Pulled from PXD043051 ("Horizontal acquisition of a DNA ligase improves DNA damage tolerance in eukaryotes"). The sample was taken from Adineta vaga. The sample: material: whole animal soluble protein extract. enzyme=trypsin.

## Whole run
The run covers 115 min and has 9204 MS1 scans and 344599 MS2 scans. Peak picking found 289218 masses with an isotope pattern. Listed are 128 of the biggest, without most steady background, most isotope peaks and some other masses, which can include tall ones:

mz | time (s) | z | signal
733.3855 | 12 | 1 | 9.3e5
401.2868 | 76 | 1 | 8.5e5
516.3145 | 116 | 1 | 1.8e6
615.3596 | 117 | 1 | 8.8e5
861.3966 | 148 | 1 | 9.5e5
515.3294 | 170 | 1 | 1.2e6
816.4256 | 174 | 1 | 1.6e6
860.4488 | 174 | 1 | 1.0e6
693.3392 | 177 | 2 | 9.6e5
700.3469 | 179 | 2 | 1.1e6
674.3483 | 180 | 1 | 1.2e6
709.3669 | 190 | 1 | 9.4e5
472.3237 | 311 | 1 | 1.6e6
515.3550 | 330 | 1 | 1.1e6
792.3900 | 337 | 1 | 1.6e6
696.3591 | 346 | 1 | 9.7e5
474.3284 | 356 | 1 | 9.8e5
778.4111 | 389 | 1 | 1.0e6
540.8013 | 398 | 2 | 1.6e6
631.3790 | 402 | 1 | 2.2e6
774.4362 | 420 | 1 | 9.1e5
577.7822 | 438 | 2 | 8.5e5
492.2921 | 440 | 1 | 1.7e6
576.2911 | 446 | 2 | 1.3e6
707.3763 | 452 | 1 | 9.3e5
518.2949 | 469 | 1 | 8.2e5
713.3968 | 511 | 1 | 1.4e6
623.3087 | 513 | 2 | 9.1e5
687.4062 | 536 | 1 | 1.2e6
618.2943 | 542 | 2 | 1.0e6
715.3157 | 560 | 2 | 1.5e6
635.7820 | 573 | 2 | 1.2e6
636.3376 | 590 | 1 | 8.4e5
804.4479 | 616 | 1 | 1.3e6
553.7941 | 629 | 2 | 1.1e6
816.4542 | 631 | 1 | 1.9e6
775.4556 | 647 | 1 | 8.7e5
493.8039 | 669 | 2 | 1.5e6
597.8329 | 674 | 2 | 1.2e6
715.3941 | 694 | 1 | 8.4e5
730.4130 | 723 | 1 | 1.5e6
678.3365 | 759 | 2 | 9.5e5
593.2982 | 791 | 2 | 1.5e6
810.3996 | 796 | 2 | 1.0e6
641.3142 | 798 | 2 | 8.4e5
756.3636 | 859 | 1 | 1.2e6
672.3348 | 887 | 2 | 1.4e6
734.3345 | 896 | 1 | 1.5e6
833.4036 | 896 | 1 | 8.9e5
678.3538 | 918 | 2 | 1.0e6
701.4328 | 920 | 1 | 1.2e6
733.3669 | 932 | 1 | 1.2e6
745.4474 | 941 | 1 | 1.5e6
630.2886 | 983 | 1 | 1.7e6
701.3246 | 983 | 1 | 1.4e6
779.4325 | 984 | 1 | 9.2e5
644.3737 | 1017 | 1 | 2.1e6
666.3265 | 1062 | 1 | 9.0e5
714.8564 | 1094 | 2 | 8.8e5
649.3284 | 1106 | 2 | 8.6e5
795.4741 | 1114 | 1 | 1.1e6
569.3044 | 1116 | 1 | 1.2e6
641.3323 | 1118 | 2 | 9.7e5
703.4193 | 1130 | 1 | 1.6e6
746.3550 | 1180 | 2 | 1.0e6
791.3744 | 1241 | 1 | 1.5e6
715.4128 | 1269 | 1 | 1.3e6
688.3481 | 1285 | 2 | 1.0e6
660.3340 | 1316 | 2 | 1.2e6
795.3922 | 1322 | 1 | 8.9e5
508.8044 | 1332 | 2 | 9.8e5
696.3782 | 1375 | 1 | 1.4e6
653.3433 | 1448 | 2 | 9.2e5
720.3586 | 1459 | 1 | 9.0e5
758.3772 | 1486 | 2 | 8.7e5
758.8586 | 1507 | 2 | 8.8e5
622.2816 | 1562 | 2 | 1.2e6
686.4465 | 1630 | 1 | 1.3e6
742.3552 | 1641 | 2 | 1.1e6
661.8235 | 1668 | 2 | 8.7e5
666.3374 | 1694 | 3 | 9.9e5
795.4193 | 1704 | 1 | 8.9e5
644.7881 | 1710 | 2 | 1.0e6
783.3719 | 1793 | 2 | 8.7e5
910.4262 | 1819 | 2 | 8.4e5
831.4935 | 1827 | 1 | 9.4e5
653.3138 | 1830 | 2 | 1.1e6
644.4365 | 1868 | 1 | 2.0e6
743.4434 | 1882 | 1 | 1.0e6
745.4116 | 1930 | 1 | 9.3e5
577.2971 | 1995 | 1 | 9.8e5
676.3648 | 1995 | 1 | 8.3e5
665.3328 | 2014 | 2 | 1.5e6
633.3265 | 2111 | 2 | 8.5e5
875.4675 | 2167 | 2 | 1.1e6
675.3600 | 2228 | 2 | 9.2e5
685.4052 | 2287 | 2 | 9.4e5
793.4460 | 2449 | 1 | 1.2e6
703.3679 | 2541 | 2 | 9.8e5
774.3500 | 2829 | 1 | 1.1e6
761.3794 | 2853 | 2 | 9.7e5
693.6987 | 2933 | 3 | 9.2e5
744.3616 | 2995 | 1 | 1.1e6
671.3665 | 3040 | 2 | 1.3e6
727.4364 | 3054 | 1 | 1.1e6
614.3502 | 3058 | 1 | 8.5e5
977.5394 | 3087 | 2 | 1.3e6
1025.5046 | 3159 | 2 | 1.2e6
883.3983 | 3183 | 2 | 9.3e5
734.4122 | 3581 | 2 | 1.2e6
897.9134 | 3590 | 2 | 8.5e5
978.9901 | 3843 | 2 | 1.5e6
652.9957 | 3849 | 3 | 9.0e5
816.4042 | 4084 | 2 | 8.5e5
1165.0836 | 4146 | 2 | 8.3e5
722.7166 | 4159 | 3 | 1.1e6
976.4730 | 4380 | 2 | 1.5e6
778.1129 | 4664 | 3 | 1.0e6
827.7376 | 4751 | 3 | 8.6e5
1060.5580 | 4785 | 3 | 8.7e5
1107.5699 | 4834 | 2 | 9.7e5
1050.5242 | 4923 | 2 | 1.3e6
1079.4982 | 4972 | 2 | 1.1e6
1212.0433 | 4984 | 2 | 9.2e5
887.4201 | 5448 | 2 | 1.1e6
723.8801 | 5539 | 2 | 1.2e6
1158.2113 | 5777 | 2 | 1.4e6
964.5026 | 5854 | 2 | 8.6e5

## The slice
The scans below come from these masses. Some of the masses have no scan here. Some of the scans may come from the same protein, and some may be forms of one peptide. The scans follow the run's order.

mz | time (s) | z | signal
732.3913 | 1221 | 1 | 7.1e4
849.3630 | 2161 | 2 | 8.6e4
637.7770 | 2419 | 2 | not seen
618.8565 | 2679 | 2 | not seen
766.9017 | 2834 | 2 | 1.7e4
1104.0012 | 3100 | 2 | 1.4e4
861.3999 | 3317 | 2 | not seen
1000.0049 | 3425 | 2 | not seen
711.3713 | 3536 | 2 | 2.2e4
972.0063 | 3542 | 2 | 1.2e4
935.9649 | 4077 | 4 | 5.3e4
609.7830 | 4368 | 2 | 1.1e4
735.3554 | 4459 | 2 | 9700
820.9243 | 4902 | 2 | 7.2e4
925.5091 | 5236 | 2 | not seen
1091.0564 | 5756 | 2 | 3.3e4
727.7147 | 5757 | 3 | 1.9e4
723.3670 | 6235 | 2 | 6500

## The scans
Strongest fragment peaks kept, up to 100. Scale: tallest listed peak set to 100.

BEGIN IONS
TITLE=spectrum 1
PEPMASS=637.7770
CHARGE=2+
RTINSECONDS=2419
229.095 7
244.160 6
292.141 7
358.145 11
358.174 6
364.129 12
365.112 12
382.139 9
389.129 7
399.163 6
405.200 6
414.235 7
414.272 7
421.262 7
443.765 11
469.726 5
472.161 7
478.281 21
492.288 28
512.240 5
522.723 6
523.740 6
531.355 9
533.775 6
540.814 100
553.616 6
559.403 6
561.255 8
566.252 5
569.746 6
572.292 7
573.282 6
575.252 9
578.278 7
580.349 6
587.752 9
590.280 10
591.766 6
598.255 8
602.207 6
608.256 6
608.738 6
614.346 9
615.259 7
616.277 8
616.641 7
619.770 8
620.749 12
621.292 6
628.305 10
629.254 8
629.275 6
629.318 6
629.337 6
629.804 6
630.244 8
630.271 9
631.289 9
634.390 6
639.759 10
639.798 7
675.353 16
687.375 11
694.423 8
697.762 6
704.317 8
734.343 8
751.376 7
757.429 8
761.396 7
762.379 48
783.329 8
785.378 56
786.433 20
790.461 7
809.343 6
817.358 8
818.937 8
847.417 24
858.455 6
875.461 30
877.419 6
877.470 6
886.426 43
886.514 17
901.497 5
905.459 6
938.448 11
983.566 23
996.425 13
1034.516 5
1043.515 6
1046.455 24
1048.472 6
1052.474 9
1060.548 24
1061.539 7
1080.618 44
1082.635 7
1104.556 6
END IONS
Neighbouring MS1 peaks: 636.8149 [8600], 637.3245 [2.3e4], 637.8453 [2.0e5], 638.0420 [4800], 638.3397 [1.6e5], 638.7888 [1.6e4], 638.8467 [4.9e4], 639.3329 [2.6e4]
Match: NNC[+57.0215]TFC[+57.0215]GVFR (moderate, 65%)
Source protein: Cytoplasmic tRNA 2-thiolation protein 1 (EDS130_LOCUS8530, A0A813XNK7, Adineta ricciae), if the peptide is right
Peak assignments: 421.26: y3, 478.28: y4, 785.38: y6, 886.43: y7, 1046.46: y8, 523.74: y8++, 229.10: b2, 389.13: b3, 621.29: y5-NH3, 472.16: b4-H2O, 629.25: prec-NH3++

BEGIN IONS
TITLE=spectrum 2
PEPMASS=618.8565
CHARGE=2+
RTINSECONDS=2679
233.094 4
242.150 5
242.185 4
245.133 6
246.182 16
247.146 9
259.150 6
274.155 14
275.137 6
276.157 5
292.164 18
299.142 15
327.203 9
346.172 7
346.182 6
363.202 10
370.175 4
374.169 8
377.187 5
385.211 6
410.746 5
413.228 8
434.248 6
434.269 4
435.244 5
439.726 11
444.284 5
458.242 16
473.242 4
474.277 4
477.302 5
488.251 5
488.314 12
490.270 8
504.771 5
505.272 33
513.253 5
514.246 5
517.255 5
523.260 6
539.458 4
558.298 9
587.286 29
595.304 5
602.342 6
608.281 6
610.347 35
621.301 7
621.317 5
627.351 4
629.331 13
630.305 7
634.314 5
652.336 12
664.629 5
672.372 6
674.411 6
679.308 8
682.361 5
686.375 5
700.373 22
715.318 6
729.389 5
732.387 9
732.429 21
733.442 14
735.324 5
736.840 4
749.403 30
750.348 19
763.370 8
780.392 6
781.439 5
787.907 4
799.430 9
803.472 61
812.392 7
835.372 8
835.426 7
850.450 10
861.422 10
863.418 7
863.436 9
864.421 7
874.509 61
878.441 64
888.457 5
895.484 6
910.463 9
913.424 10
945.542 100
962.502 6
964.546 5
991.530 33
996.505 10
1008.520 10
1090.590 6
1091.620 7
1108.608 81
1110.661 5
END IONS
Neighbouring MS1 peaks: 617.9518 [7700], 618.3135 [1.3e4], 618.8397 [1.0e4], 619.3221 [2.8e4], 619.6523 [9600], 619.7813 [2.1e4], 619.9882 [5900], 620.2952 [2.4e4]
Match: KYAAALMEIVK (very strong, 99%)
Source protein: Sulfide:quinone oxidoreductase, mitochondrial (XAT740_LOCUS11045, A0A814DTL9, Adineta ricciae)
Peak assignments: 246.18: y2, 488.31: y4, 732.43: y6, 803.47: y7, 874.51: y8, 945.54: y9, 1108.61: y10, 292.16: b2, 363.20: b3, 434.25: b4, 505.27: b5, 749.40: b7, 878.44: b8, 439.73: b8++, 991.53: b9, 1090.59: b10, 274.16: b2-H2O, 275.14: b2-NH3, 346.17: b3-NH3, 488.25: b5-NH3, 732.39: b7-NH3, 861.42: b8-NH3, 850.45: a8, 610.35: prec-NH3++, 245.13: internal LM, 327.20: internal AAAL, 473.24: internal MEIV

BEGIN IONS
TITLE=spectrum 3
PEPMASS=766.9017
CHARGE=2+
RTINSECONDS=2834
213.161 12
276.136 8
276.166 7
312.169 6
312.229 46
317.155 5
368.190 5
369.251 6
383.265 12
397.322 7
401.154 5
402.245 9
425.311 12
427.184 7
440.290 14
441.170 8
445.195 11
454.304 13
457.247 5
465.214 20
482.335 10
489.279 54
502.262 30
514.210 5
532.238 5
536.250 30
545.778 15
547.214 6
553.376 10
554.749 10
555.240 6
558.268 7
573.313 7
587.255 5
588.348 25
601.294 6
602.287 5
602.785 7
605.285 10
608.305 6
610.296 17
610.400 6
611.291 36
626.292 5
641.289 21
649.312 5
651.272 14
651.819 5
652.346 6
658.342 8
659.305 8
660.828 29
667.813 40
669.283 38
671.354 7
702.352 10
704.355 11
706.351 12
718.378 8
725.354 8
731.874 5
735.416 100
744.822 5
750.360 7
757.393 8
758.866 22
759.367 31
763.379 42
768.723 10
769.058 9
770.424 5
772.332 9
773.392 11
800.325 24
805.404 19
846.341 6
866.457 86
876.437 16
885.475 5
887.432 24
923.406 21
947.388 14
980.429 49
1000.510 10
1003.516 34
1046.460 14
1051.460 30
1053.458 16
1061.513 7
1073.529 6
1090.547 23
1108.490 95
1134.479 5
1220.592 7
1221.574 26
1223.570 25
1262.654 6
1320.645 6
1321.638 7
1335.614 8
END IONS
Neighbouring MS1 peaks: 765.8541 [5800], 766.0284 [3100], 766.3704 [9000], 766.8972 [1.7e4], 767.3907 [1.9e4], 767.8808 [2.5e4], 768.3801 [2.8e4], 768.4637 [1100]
Match: LVVIGAGC[+57.0215]GGLAC[+57.0215]ASK (very strong, 99%)
Source protein: Sulfide:quinone oxidoreductase, mitochondrial (XAT740_LOCUS11045, A0A814DTL9, Adineta ricciae)
Peak assignments: 465.21: y4, 536.25: y5, 706.35: y7, 763.38: y8, 923.41: y9, 980.43: y10, 1051.46: y11, 1108.49: y12, 554.75: y12++, 1221.57: y13, 611.29: y13++, 1320.65: y14, 660.83: y14++, 213.16: b2, 312.23: b3, 425.31: b4, 482.34: b5, 553.38: b6, 610.40: b7, 770.42: b8, 602.29: y13-H2O++, 602.79: y13-NH3++, 651.82: y14-H2O++, 866.46: b10-H2O, 369.25: internal VVIG, 1321.64: y14 13C
Another precursor seems to contribute: SIDESHMFVSINR [z=2] - 402.25: y3, 445.20: b4, 489.28: y4, 588.35: y5, 669.28: b6, 735.42: y6, 800.33: b7, 1003.52: y8, 1046.46: b9, 1090.55: y9

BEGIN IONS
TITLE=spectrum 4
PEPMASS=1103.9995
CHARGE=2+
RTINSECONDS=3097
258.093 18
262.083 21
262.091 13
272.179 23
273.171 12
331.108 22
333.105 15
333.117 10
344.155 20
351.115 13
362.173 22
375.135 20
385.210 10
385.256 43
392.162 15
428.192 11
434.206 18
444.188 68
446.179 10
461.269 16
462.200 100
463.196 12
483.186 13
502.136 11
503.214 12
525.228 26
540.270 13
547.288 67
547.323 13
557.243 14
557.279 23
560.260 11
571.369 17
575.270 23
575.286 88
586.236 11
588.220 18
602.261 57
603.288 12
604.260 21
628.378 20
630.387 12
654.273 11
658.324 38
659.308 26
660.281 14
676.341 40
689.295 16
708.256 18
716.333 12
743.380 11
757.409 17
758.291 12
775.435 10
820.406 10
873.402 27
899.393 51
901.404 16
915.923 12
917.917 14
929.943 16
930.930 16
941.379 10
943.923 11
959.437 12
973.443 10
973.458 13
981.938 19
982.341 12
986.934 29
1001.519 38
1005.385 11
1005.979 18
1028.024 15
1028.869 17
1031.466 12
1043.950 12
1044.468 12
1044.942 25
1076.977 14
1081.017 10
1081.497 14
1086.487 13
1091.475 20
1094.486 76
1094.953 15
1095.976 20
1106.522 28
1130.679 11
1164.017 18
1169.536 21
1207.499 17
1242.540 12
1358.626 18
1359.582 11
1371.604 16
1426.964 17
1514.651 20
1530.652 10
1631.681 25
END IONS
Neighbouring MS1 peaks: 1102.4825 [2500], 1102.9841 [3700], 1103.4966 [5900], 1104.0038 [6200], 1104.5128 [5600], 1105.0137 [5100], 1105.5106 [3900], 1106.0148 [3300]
Match: C[+57.0215]TSIITGDES[+27.9949]DENEGSVIPR (moderate, 80%)
Source protein: Cytoplasmic tRNA 2-thiolation protein 1 (EDS130_LOCUS8530, A0A813XNK7, Adineta ricciae), if the peptide is right
Peak assignments: 385.26: y3, 628.38: y6, 757.41: y7, 1359.58: y12, 873.40: y16++, 929.94: y17++, 973.46: y18++, 262.08: b2, 462.20: b4, 575.29: b5, 676.34: b6, 1207.50: b11, 1514.65: y14-NH3, 331.11: b3-H2O, 444.19: b4-H2O, 557.28: b5-H2O, 658.32: b6-H2O, 434.21: a4, 547.29: a5

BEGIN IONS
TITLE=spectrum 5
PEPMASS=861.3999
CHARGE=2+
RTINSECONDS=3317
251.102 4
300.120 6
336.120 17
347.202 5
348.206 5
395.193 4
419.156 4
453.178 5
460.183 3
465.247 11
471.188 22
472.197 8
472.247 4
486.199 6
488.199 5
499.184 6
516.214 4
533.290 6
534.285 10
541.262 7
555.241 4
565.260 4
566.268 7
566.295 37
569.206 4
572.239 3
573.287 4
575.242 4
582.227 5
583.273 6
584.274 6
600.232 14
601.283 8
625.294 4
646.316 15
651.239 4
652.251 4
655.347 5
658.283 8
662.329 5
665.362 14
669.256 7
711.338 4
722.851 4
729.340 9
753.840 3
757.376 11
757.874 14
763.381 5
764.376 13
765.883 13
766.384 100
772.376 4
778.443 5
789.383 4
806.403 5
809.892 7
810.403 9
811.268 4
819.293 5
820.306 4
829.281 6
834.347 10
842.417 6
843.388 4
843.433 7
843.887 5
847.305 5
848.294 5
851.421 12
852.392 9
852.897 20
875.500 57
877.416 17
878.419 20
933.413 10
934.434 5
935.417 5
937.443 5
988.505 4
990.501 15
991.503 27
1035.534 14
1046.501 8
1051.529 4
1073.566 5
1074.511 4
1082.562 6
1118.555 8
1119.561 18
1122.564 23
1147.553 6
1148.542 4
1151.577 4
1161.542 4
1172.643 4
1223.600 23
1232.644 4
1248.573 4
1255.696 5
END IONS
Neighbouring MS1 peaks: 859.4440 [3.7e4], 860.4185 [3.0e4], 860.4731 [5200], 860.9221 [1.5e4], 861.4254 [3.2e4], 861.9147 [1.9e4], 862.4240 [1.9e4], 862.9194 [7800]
Match: YDGYTSC[+57.0215]PLVTGFNK (very strong, 99%)
Source protein: Sulfide:quinone oxidoreductase, mitochondrial (XAT740_LOCUS11045, A0A814DTL9, Adineta ricciae)
Peak assignments: 465.25: y4, 566.30: y5, 665.36: y6, 778.44: y7, 875.50: y8, 1035.53: y9, 1122.56: y10, 336.12: b3, 499.18: b4, 600.23: b5, 582.23: b5-H2O, 669.26: b6-H2O, 829.28: b7-H2O, 251.10: a2, 471.19: a4, 572.24: a5, 852.39: prec-H2O++
Another precursor seems to contribute: TSPDSLQLNTEWTAR [z=2] - 488.20: b5, 601.28: b6, 662.33: y5, 729.34: b7, 877.42: y7, 990.50: y8, 1118.56: y9

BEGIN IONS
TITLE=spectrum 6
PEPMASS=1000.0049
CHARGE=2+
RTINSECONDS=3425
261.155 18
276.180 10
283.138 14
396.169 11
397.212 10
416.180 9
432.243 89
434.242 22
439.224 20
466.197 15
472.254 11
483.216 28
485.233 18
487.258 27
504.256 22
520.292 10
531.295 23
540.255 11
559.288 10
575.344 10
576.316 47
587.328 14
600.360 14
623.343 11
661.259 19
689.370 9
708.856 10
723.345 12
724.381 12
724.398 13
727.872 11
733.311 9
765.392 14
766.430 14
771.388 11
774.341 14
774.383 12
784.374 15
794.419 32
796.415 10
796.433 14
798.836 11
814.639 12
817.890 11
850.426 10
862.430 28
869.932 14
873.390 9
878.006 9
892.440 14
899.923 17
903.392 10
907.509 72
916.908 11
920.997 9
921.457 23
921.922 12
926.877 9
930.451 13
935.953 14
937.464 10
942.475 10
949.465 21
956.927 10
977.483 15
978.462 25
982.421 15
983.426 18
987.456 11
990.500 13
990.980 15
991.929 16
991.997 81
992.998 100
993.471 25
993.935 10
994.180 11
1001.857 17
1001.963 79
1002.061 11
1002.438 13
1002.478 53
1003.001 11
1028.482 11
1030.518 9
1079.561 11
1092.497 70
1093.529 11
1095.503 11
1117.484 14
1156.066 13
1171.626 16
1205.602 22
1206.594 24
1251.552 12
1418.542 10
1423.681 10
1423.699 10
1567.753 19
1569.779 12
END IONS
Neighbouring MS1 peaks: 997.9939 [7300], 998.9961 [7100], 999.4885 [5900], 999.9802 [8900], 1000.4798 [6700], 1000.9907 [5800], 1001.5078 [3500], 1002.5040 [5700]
Match: KFSNVFAIGDC[+57.0215]TNLPTSK (strong, 90%)
Source protein: Sulfide:quinone oxidoreductase, mitochondrial (XAT740_LOCUS11045, A0A814DTL9, Adineta ricciae)
Peak assignments: 432.24: y4, 1092.50: y10, 1205.60: y11, 1423.68: y13, 862.43: y16++, 935.95: y17++, 576.32: b5, 794.42: b7, 907.51: b8, 1079.56: b10, 1567.75: b14, 784.37: b14++, 559.29: b5-NH3, 990.98: prec-H2O++

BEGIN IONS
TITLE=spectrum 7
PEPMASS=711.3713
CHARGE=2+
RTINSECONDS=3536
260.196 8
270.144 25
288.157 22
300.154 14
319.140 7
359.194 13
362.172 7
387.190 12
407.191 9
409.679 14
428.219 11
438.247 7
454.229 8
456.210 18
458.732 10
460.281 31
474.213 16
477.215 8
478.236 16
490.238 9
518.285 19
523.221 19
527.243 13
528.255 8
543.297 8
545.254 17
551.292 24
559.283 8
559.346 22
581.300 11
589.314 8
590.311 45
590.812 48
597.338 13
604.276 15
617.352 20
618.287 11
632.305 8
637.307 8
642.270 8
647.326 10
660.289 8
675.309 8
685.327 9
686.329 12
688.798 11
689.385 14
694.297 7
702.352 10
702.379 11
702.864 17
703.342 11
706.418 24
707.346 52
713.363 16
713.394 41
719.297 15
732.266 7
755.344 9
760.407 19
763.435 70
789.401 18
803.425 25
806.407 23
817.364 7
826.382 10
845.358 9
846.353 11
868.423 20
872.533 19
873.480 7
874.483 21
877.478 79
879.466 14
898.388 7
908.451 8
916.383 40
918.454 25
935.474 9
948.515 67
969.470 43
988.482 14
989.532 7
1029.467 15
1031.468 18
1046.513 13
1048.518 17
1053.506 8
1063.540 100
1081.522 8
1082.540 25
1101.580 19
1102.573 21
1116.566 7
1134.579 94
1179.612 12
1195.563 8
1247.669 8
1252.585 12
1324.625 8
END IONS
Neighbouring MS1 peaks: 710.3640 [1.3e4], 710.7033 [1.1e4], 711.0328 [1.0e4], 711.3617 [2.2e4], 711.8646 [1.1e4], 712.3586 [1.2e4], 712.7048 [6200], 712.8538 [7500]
Match: SSLADANGFVDVVK (very strong, 99%)
Source protein: Sulfide:quinone oxidoreductase, mitochondrial (XAT740_LOCUS11045, A0A814DTL9, Adineta ricciae)
Peak assignments: 460.28: y4, 559.35: y5, 706.42: y6, 763.44: y7, 877.48: y8, 948.52: y9, 1063.54: y10, 1134.58: y11, 1247.67: y12, 288.16: b3, 359.19: b4, 474.21: b5, 545.25: b6, 689.39: y6-NH3, 1046.51: y10-NH3, 1116.57: y11-H2O, 559.28: y11-NH3++, 270.14: b3-H2O, 456.21: b5-H2O, 527.24: b6-H2O, 642.27: b7-NH3, 846.35: b9-NH3, 702.35: prec-H2O++, 702.86: prec-NH3++, 300.15: internal LAD, 319.14: internal NGF, 362.17: internal FVD, 387.19: internal SLAD

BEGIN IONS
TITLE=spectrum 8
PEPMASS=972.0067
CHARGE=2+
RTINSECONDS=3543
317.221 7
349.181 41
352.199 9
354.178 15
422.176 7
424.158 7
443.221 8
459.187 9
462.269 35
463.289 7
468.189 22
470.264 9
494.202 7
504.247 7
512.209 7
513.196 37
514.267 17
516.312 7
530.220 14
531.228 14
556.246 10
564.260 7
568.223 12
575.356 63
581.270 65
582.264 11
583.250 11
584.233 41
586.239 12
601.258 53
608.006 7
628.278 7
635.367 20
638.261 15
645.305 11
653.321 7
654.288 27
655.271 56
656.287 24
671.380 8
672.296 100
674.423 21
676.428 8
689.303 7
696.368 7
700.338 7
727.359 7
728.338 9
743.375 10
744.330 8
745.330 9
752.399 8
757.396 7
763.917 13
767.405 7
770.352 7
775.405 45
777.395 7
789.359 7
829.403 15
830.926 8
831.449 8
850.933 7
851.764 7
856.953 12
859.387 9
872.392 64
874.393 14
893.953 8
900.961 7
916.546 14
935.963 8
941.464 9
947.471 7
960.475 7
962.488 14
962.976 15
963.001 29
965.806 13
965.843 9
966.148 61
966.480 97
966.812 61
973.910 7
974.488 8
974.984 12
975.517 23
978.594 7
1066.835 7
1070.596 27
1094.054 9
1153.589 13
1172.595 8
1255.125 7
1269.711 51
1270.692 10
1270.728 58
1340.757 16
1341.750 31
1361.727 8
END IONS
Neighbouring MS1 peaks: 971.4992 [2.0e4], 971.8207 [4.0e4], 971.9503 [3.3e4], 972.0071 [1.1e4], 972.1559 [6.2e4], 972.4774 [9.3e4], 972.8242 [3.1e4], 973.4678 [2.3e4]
Match: unidentified

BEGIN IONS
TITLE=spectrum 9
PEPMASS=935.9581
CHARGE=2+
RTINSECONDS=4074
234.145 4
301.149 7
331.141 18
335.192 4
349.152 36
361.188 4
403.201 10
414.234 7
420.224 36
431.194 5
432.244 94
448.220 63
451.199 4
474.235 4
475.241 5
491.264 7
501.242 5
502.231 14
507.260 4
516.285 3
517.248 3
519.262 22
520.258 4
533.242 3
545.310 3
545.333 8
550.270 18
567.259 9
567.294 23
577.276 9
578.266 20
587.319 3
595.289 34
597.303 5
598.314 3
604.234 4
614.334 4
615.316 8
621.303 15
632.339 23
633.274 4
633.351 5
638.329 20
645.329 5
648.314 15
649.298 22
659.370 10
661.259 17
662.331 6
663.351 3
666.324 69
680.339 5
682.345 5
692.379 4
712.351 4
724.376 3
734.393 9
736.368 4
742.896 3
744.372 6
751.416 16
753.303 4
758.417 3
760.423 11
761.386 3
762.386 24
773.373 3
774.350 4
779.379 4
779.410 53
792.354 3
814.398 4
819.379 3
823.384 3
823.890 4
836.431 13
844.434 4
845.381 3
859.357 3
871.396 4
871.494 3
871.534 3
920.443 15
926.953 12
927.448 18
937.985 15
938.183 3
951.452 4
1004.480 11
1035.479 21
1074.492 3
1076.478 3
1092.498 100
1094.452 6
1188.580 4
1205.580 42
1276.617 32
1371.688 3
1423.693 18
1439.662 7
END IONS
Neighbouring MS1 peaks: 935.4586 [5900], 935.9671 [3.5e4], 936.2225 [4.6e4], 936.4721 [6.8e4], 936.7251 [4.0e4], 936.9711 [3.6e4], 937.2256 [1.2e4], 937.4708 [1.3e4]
Compared with scan 6, this peptide measures about 128.09 Da lighter. Shared peaks include that scan's y4, y10, y11 and y13. Shifted by that mass: scan 6's b5 to 448.22 (b4 here), b7 to 666.32 (b6 here), b8 to 779.41 (b7 here), b10 to 951.45 (b9 here), b14 to 1439.66 (b13 here).
Match: FSNVFAIGDC[+57.0215]TNLPTSK (very strong, 99%)
Source protein: Sulfide:quinone oxidoreductase, mitochondrial (XAT740_LOCUS11045, A0A814DTL9, Adineta ricciae)
Peak assignments: 234.15: y2, 335.19: y3, 432.24: y4, 545.33: y5, 659.37: y6, 760.42: y7, 920.44: y8, 1035.48: y9, 1092.50: y10, 1205.58: y11, 1276.62: y12, 1423.69: y13, 712.35: y13++, 349.15: b3, 448.22: b4, 595.29: b5, 666.32: b6, 779.41: b7, 836.43: b8, 951.45: b9, 1439.66: b13, 414.23: y4-H2O, 1074.49: y10-H2O, 331.14: b3-H2O, 431.19: b4-NH3, 577.28: b5-H2O, 578.27: b5-NH3, 648.31: b6-H2O, 649.30: b6-NH3, 761.39: b7-H2O, 762.39: b7-NH3, 1094.45: b10-NH3, 420.22: a4, 567.29: a5, 638.33: a6, 751.42: a7, 926.95: prec-H2O++, 927.45: prec-NH3++, 301.15: internal SNV, 361.19: internal NVF

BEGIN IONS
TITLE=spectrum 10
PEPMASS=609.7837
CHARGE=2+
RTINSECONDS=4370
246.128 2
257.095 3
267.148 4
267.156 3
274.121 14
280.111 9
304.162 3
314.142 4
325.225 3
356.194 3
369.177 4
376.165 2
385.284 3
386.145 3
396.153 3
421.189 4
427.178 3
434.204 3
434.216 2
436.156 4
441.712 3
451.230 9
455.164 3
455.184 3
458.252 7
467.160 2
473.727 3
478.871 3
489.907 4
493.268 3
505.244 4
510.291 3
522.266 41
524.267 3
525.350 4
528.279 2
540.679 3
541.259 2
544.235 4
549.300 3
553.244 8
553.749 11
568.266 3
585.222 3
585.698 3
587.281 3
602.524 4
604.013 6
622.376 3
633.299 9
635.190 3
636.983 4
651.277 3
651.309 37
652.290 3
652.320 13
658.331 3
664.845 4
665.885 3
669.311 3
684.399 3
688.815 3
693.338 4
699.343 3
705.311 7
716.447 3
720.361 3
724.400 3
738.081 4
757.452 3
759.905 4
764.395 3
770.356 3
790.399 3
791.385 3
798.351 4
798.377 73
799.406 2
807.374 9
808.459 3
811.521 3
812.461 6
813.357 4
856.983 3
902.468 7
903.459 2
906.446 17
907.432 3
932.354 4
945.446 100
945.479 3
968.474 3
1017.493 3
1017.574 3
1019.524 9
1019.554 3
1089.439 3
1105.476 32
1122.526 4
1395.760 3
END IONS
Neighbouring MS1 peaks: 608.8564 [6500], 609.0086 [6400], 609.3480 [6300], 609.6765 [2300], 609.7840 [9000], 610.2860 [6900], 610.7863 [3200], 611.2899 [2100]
Match: VC[+71.0371]FFEAFER (moderate, 75%)
Source protein: Cytoplasmic tRNA 2-thiolation protein 1 (EDS130_LOCUS8530, A0A813XNK7, Adineta ricciae), if the peptide is right
Peak assignments: 304.16: y2, 451.23: y3, 522.27: y4, 651.31: y5, 798.38: y6, 945.45: y7, 274.12: b2, 421.19: b3, 434.20: y3-NH3, 505.24: y4-NH3, 633.30: y5-H2O, 246.13: a2

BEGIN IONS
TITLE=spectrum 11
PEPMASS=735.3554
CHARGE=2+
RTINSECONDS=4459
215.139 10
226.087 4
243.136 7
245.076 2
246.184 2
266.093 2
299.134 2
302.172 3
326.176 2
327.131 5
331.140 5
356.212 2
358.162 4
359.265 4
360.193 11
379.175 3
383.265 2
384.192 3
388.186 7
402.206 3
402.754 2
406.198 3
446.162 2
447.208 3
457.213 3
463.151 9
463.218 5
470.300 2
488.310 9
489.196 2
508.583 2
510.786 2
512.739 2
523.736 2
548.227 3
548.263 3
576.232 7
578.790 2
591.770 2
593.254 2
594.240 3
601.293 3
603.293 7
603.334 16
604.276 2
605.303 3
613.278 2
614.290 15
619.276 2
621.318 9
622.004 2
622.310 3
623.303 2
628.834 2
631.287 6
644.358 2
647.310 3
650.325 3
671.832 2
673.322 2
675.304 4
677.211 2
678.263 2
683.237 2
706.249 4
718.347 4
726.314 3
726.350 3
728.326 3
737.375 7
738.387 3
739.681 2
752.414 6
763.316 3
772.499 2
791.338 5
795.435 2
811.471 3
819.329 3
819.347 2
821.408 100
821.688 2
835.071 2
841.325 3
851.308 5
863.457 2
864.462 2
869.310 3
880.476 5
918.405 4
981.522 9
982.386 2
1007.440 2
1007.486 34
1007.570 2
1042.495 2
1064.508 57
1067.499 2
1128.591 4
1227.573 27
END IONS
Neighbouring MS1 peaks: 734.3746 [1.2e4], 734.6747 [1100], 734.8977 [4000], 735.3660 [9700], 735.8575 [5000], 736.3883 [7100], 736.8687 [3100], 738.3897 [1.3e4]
Match: ELYGWSMDEIVK (very strong, 99%)
Source protein: Cytoplasmic tRNA 2-thiolation protein 1 (EDS130_LOCUS8530, A0A813XNK7, Adineta ricciae)
Peak assignments: 246.18: y2, 359.27: y3, 488.31: y4, 603.33: y5, 821.41: y7, 1007.49: y8, 1064.51: y9, 1227.57: y10, 614.29: y10++, 243.14: b2, 406.20: b3, 463.22: b4, 470.30: y4-H2O, 402.21: y7-H2O++, 388.19: b3-H2O, 631.29: b5-H2O, 215.14: a2, 726.35: prec-H2O++, 245.08: internal DE, 331.14: internal GWS, 358.16: internal DEI, 463.15: internal SMDE

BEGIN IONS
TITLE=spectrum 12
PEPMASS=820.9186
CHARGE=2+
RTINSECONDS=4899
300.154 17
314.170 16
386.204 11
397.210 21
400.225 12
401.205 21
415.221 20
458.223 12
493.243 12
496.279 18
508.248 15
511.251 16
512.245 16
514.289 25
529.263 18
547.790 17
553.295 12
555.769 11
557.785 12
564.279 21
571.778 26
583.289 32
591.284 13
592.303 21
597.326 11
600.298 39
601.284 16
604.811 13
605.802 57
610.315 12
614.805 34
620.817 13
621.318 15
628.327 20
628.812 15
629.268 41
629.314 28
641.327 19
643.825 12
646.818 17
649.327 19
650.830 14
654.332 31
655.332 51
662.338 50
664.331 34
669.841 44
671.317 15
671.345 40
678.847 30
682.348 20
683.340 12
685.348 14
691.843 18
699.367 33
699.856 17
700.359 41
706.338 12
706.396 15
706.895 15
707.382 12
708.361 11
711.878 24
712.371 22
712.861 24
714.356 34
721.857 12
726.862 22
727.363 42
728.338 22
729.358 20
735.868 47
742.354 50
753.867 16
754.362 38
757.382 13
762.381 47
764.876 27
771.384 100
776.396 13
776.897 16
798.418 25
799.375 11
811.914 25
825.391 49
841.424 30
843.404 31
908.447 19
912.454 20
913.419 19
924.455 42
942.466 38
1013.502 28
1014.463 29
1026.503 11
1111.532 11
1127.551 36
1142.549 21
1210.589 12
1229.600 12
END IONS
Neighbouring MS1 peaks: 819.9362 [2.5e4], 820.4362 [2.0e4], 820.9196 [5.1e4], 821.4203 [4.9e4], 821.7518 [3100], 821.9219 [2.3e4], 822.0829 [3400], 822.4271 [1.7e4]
Match: IADTLDQLNKHMNK (strong, 90%)
Source protein: Uncharacterized protein (XAT740_LOCUS55854, A0A816F6C5, Adineta ricciae)
Peak assignments: 529.26: y4, 771.38: y6, 1127.55: y9, 564.28: y9++, 620.82: y10++, 671.35: y11++, 300.15: b3, 401.21: b4, 514.29: b5, 629.31: b6, 757.38: b7, 754.36: y6-NH3, 555.77: y9-NH3++, 662.34: y11-H2O++, 496.28: b5-H2O, 547.79: b10-H2O++, 682.35: b12-NH3++, 811.91: prec-H2O++, 458.22: internal TLDQ, 621.32: y10++ 13C

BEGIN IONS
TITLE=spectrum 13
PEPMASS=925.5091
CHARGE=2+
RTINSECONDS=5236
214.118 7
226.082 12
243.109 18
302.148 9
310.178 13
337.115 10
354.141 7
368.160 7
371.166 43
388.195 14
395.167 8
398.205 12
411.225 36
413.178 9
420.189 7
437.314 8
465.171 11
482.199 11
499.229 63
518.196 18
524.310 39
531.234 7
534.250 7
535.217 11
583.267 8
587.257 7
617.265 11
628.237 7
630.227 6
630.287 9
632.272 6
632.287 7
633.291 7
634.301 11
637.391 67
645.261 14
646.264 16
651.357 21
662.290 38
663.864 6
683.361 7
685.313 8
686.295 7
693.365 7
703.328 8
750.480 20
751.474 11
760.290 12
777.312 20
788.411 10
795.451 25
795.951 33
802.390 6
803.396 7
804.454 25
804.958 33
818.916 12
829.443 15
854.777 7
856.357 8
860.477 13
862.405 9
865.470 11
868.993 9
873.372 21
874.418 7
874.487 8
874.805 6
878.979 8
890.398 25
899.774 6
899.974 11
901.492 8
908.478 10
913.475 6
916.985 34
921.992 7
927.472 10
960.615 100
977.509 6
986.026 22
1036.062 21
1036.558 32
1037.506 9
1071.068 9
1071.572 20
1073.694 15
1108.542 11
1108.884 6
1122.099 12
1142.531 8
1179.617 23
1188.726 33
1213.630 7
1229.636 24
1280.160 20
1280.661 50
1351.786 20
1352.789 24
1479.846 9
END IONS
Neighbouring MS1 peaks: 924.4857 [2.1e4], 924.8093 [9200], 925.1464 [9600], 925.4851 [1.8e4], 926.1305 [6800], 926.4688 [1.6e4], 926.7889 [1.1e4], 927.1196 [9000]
Match: NQQQYDLPLIILTYK (very strong, 99%)
Source protein: Cytoplasmic tRNA 2-thiolation protein 1 (EDS130_LOCUS8530, A0A813XNK7, Adineta ricciae)
Peak assignments: 310.18: y2, 411.23: y3, 524.31: y4, 637.39: y5, 750.48: y6, 960.62: y8, 1073.69: y9, 1188.73: y10, 1351.79: y11, 1479.85: y12, 804.45: y13++, 243.11: b2, 371.17: b3, 499.23: b4, 662.29: b5, 777.31: b6, 890.40: b7, 1213.63: b10, 795.45: y13-H2O++, 795.95: y13-NH3++, 226.08: b2-NH3, 354.14: b3-NH3, 482.20: b4-NH3, 645.26: b5-NH3, 760.29: b6-NH3, 873.37: b7-NH3, 862.41: a7, 916.99: prec-NH3++, 420.19: internal QQY, 437.31: internal LPLI, 535.22: internal QQYD, 804.96: y13++ 13C, 1352.79: y11 13C

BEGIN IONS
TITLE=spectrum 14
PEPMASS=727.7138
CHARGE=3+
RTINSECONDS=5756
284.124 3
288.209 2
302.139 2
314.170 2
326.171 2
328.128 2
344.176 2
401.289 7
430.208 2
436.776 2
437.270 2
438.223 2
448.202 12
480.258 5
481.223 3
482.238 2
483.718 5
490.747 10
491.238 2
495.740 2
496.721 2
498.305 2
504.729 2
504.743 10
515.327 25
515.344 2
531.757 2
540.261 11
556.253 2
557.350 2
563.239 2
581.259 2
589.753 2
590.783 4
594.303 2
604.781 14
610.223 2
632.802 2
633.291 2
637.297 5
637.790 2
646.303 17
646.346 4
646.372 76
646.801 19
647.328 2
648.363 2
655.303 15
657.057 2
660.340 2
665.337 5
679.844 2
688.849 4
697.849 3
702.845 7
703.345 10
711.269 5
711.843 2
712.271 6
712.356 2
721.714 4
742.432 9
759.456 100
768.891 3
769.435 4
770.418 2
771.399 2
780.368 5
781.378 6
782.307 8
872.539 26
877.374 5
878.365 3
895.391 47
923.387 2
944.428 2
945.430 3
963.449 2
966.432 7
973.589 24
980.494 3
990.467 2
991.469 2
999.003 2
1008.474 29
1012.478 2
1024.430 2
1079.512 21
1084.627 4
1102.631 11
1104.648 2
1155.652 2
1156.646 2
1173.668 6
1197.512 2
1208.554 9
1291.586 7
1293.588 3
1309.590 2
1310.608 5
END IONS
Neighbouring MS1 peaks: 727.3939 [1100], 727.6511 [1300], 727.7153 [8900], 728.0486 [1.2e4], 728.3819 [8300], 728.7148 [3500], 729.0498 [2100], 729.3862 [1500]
Match: IATGHNADDIAETILMNILR (very strong, 99%)
Source protein: Cytoplasmic tRNA 2-thiolation protein 1 (EDS130_LOCUS8530, A0A813XNK7, Adineta ricciae)
Peak assignments: 401.29: y3, 515.33: y4, 646.37: y5, 759.46: y6, 872.54: y7, 436.78: y7++, 973.59: y8, 1102.63: y9, 1173.67: y10, 999.00: y18++, 480.26: b5, 594.30: b6, 665.34: b7, 780.37: b8, 895.39: b9, 448.20: b9++, 1008.47: b10, 504.74: b10++, 1079.51: b11, 540.26: b11++, 1208.55: b12, 604.78: b12++, 1309.59: b13, 655.30: b13++, 711.84: b14++, 498.31: y4-NH3, 742.43: y6-NH3, 1084.63: y9-H2O, 1155.65: y10-H2O, 1156.65: y10-NH3, 647.33: b7-H2O, 877.37: b9-H2O, 878.37: b9-NH3, 990.47: b10-H2O, 495.74: b10-H2O++, 1291.59: b13-H2O, 646.30: b13-H2O++, 702.85: b14-H2O++, 721.71: prec-H2O+++, 314.17: internal IAE, 646.80: b13-H2O++ 13C, 703.35: b14-H2O++ 13C, 991.47: b10-H2O 13C

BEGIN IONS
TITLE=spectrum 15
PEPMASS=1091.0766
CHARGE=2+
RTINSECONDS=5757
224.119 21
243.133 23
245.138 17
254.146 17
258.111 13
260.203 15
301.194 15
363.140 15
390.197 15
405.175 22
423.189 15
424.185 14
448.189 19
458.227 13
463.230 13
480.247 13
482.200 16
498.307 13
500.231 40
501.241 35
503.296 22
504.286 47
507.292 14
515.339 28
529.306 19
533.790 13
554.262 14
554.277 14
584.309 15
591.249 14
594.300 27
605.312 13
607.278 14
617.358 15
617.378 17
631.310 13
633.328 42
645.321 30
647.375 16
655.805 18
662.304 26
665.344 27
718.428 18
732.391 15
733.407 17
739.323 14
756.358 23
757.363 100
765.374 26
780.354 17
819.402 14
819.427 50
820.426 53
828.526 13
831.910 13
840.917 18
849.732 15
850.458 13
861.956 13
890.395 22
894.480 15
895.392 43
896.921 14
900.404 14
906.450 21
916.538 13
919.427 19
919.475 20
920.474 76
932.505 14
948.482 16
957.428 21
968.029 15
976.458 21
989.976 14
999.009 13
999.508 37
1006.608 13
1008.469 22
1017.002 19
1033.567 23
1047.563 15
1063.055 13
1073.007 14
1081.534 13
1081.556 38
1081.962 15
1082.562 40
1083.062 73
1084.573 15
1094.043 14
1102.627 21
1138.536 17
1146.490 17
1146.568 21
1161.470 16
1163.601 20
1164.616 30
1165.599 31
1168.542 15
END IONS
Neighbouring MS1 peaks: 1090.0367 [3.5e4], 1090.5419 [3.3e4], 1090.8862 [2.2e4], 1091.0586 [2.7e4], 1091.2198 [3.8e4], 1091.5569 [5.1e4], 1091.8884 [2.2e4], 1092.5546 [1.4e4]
The same neutral mass as scan 14, in a different charge state and at about the same time. Shared peaks include scan 14's b6, b7, b8, b9, b10, y4, y9 and y18++.
Match: IATGHNADDIAETILMNILR (strong, 90%)
Source protein: Cytoplasmic tRNA 2-thiolation protein 1 (EDS130_LOCUS8530, A0A813XNK7, Adineta ricciae)
Peak assignments: 515.34: y4, 1102.63: y9, 948.48: y17++, 999.01: y18++, 594.30: b6, 665.34: b7, 780.35: b8, 895.39: b9, 1008.47: b10, 498.31: y4-NH3, 1082.56: prec-NH3++, 1083.06: prec-NH3++ 13C

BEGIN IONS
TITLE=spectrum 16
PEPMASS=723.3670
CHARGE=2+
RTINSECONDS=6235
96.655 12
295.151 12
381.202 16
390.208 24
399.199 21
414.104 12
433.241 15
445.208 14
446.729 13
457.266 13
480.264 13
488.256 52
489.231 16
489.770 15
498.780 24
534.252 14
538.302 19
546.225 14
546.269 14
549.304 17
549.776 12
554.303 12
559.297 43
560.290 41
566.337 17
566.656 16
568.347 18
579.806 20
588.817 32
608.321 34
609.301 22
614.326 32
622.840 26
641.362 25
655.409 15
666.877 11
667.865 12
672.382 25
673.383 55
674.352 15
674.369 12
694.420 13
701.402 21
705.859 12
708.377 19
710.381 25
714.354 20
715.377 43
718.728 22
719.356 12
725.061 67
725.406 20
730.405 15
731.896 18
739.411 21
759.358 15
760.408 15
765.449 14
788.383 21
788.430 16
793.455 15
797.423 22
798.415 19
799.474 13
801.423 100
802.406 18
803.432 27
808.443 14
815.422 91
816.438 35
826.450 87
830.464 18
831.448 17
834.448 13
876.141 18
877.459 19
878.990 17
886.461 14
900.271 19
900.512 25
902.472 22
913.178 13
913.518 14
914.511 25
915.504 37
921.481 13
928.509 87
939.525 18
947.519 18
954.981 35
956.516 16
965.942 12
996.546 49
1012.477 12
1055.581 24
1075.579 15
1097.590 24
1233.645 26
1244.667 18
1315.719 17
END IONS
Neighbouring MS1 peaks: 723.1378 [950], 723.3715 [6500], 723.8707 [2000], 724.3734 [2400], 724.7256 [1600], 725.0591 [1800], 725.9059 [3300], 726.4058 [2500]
Match: none found

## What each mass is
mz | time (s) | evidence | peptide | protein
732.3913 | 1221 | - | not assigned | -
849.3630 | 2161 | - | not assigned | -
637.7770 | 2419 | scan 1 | NNC[+57.0215]TFC[+57.0215]GVFR (uncertain) | Cytoplasmic tRNA 2-thiolation protein 1 (A0A813XNK7), if the peptide is right
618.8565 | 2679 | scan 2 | KYAAALMEIVK | Sulfide:quinone oxidoreductase, mitochondrial (A0A814DTL9)
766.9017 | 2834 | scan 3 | LVVIGAGC[+57.0215]GGLAC[+57.0215]ASK | Sulfide:quinone oxidoreductase, mitochondrial (A0A814DTL9)
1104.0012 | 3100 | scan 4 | C[+57.0215]TSIITGDES[+27.9949]DENEGSVIPR (uncertain) | Cytoplasmic tRNA 2-thiolation protein 1 (A0A813XNK7), if the peptide is right
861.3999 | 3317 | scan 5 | YDGYTSC[+57.0215]PLVTGFNK | Sulfide:quinone oxidoreductase, mitochondrial (A0A814DTL9)
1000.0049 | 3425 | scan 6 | KFSNVFAIGDC[+57.0215]TNLPTSK | Sulfide:quinone oxidoreductase, mitochondrial (A0A814DTL9)
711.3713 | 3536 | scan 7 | SSLADANGFVDVVK | Sulfide:quinone oxidoreductase, mitochondrial (A0A814DTL9)
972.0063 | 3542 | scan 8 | not assigned | -
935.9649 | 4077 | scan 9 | FSNVFAIGDC[+57.0215]TNLPTSK | Sulfide:quinone oxidoreductase, mitochondrial (A0A814DTL9)
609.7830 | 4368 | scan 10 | VC[+71.0371]FFEAFER (uncertain) | Cytoplasmic tRNA 2-thiolation protein 1 (A0A813XNK7), if the peptide is right
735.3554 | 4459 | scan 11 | ELYGWSMDEIVK | Cytoplasmic tRNA 2-thiolation protein 1 (A0A813XNK7)
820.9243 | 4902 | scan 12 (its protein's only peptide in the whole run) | IADTLDQLNKHMNK | Uncharacterized protein (A0A816F6C5) (rests on one peptide)
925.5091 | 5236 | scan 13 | NQQQYDLPLIILTYK | Cytoplasmic tRNA 2-thiolation protein 1 (A0A813XNK7)
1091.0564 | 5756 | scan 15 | IATGHNADDIAETILMNILR | Cytoplasmic tRNA 2-thiolation protein 1 (A0A813XNK7)
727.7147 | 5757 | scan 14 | IATGHNADDIAETILMNILR | Cytoplasmic tRNA 2-thiolation protein 1 (A0A813XNK7)
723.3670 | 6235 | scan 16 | not assigned | -

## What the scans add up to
- Scans 2, 3, 5, 6, 7 and 9: 6 peptides of Sulfide:quinone oxidoreductase, mitochondrial (XAT740_LOCUS11045, A0A814DTL9, Adineta ricciae). These scans cover residues 21-36, 218-228, 284-297, 304-321 and 351-365 of its 429 residues.
- Scans 11, 13, 14 and 15: 3 peptides of Cytoplasmic tRNA 2-thiolation protein 1 (EDS130_LOCUS8530, A0A813XNK7, Adineta ricciae). These scans cover residues 108-134 and 165-184 of its 356 residues. Scans 1, 4 and 10 may belong here too.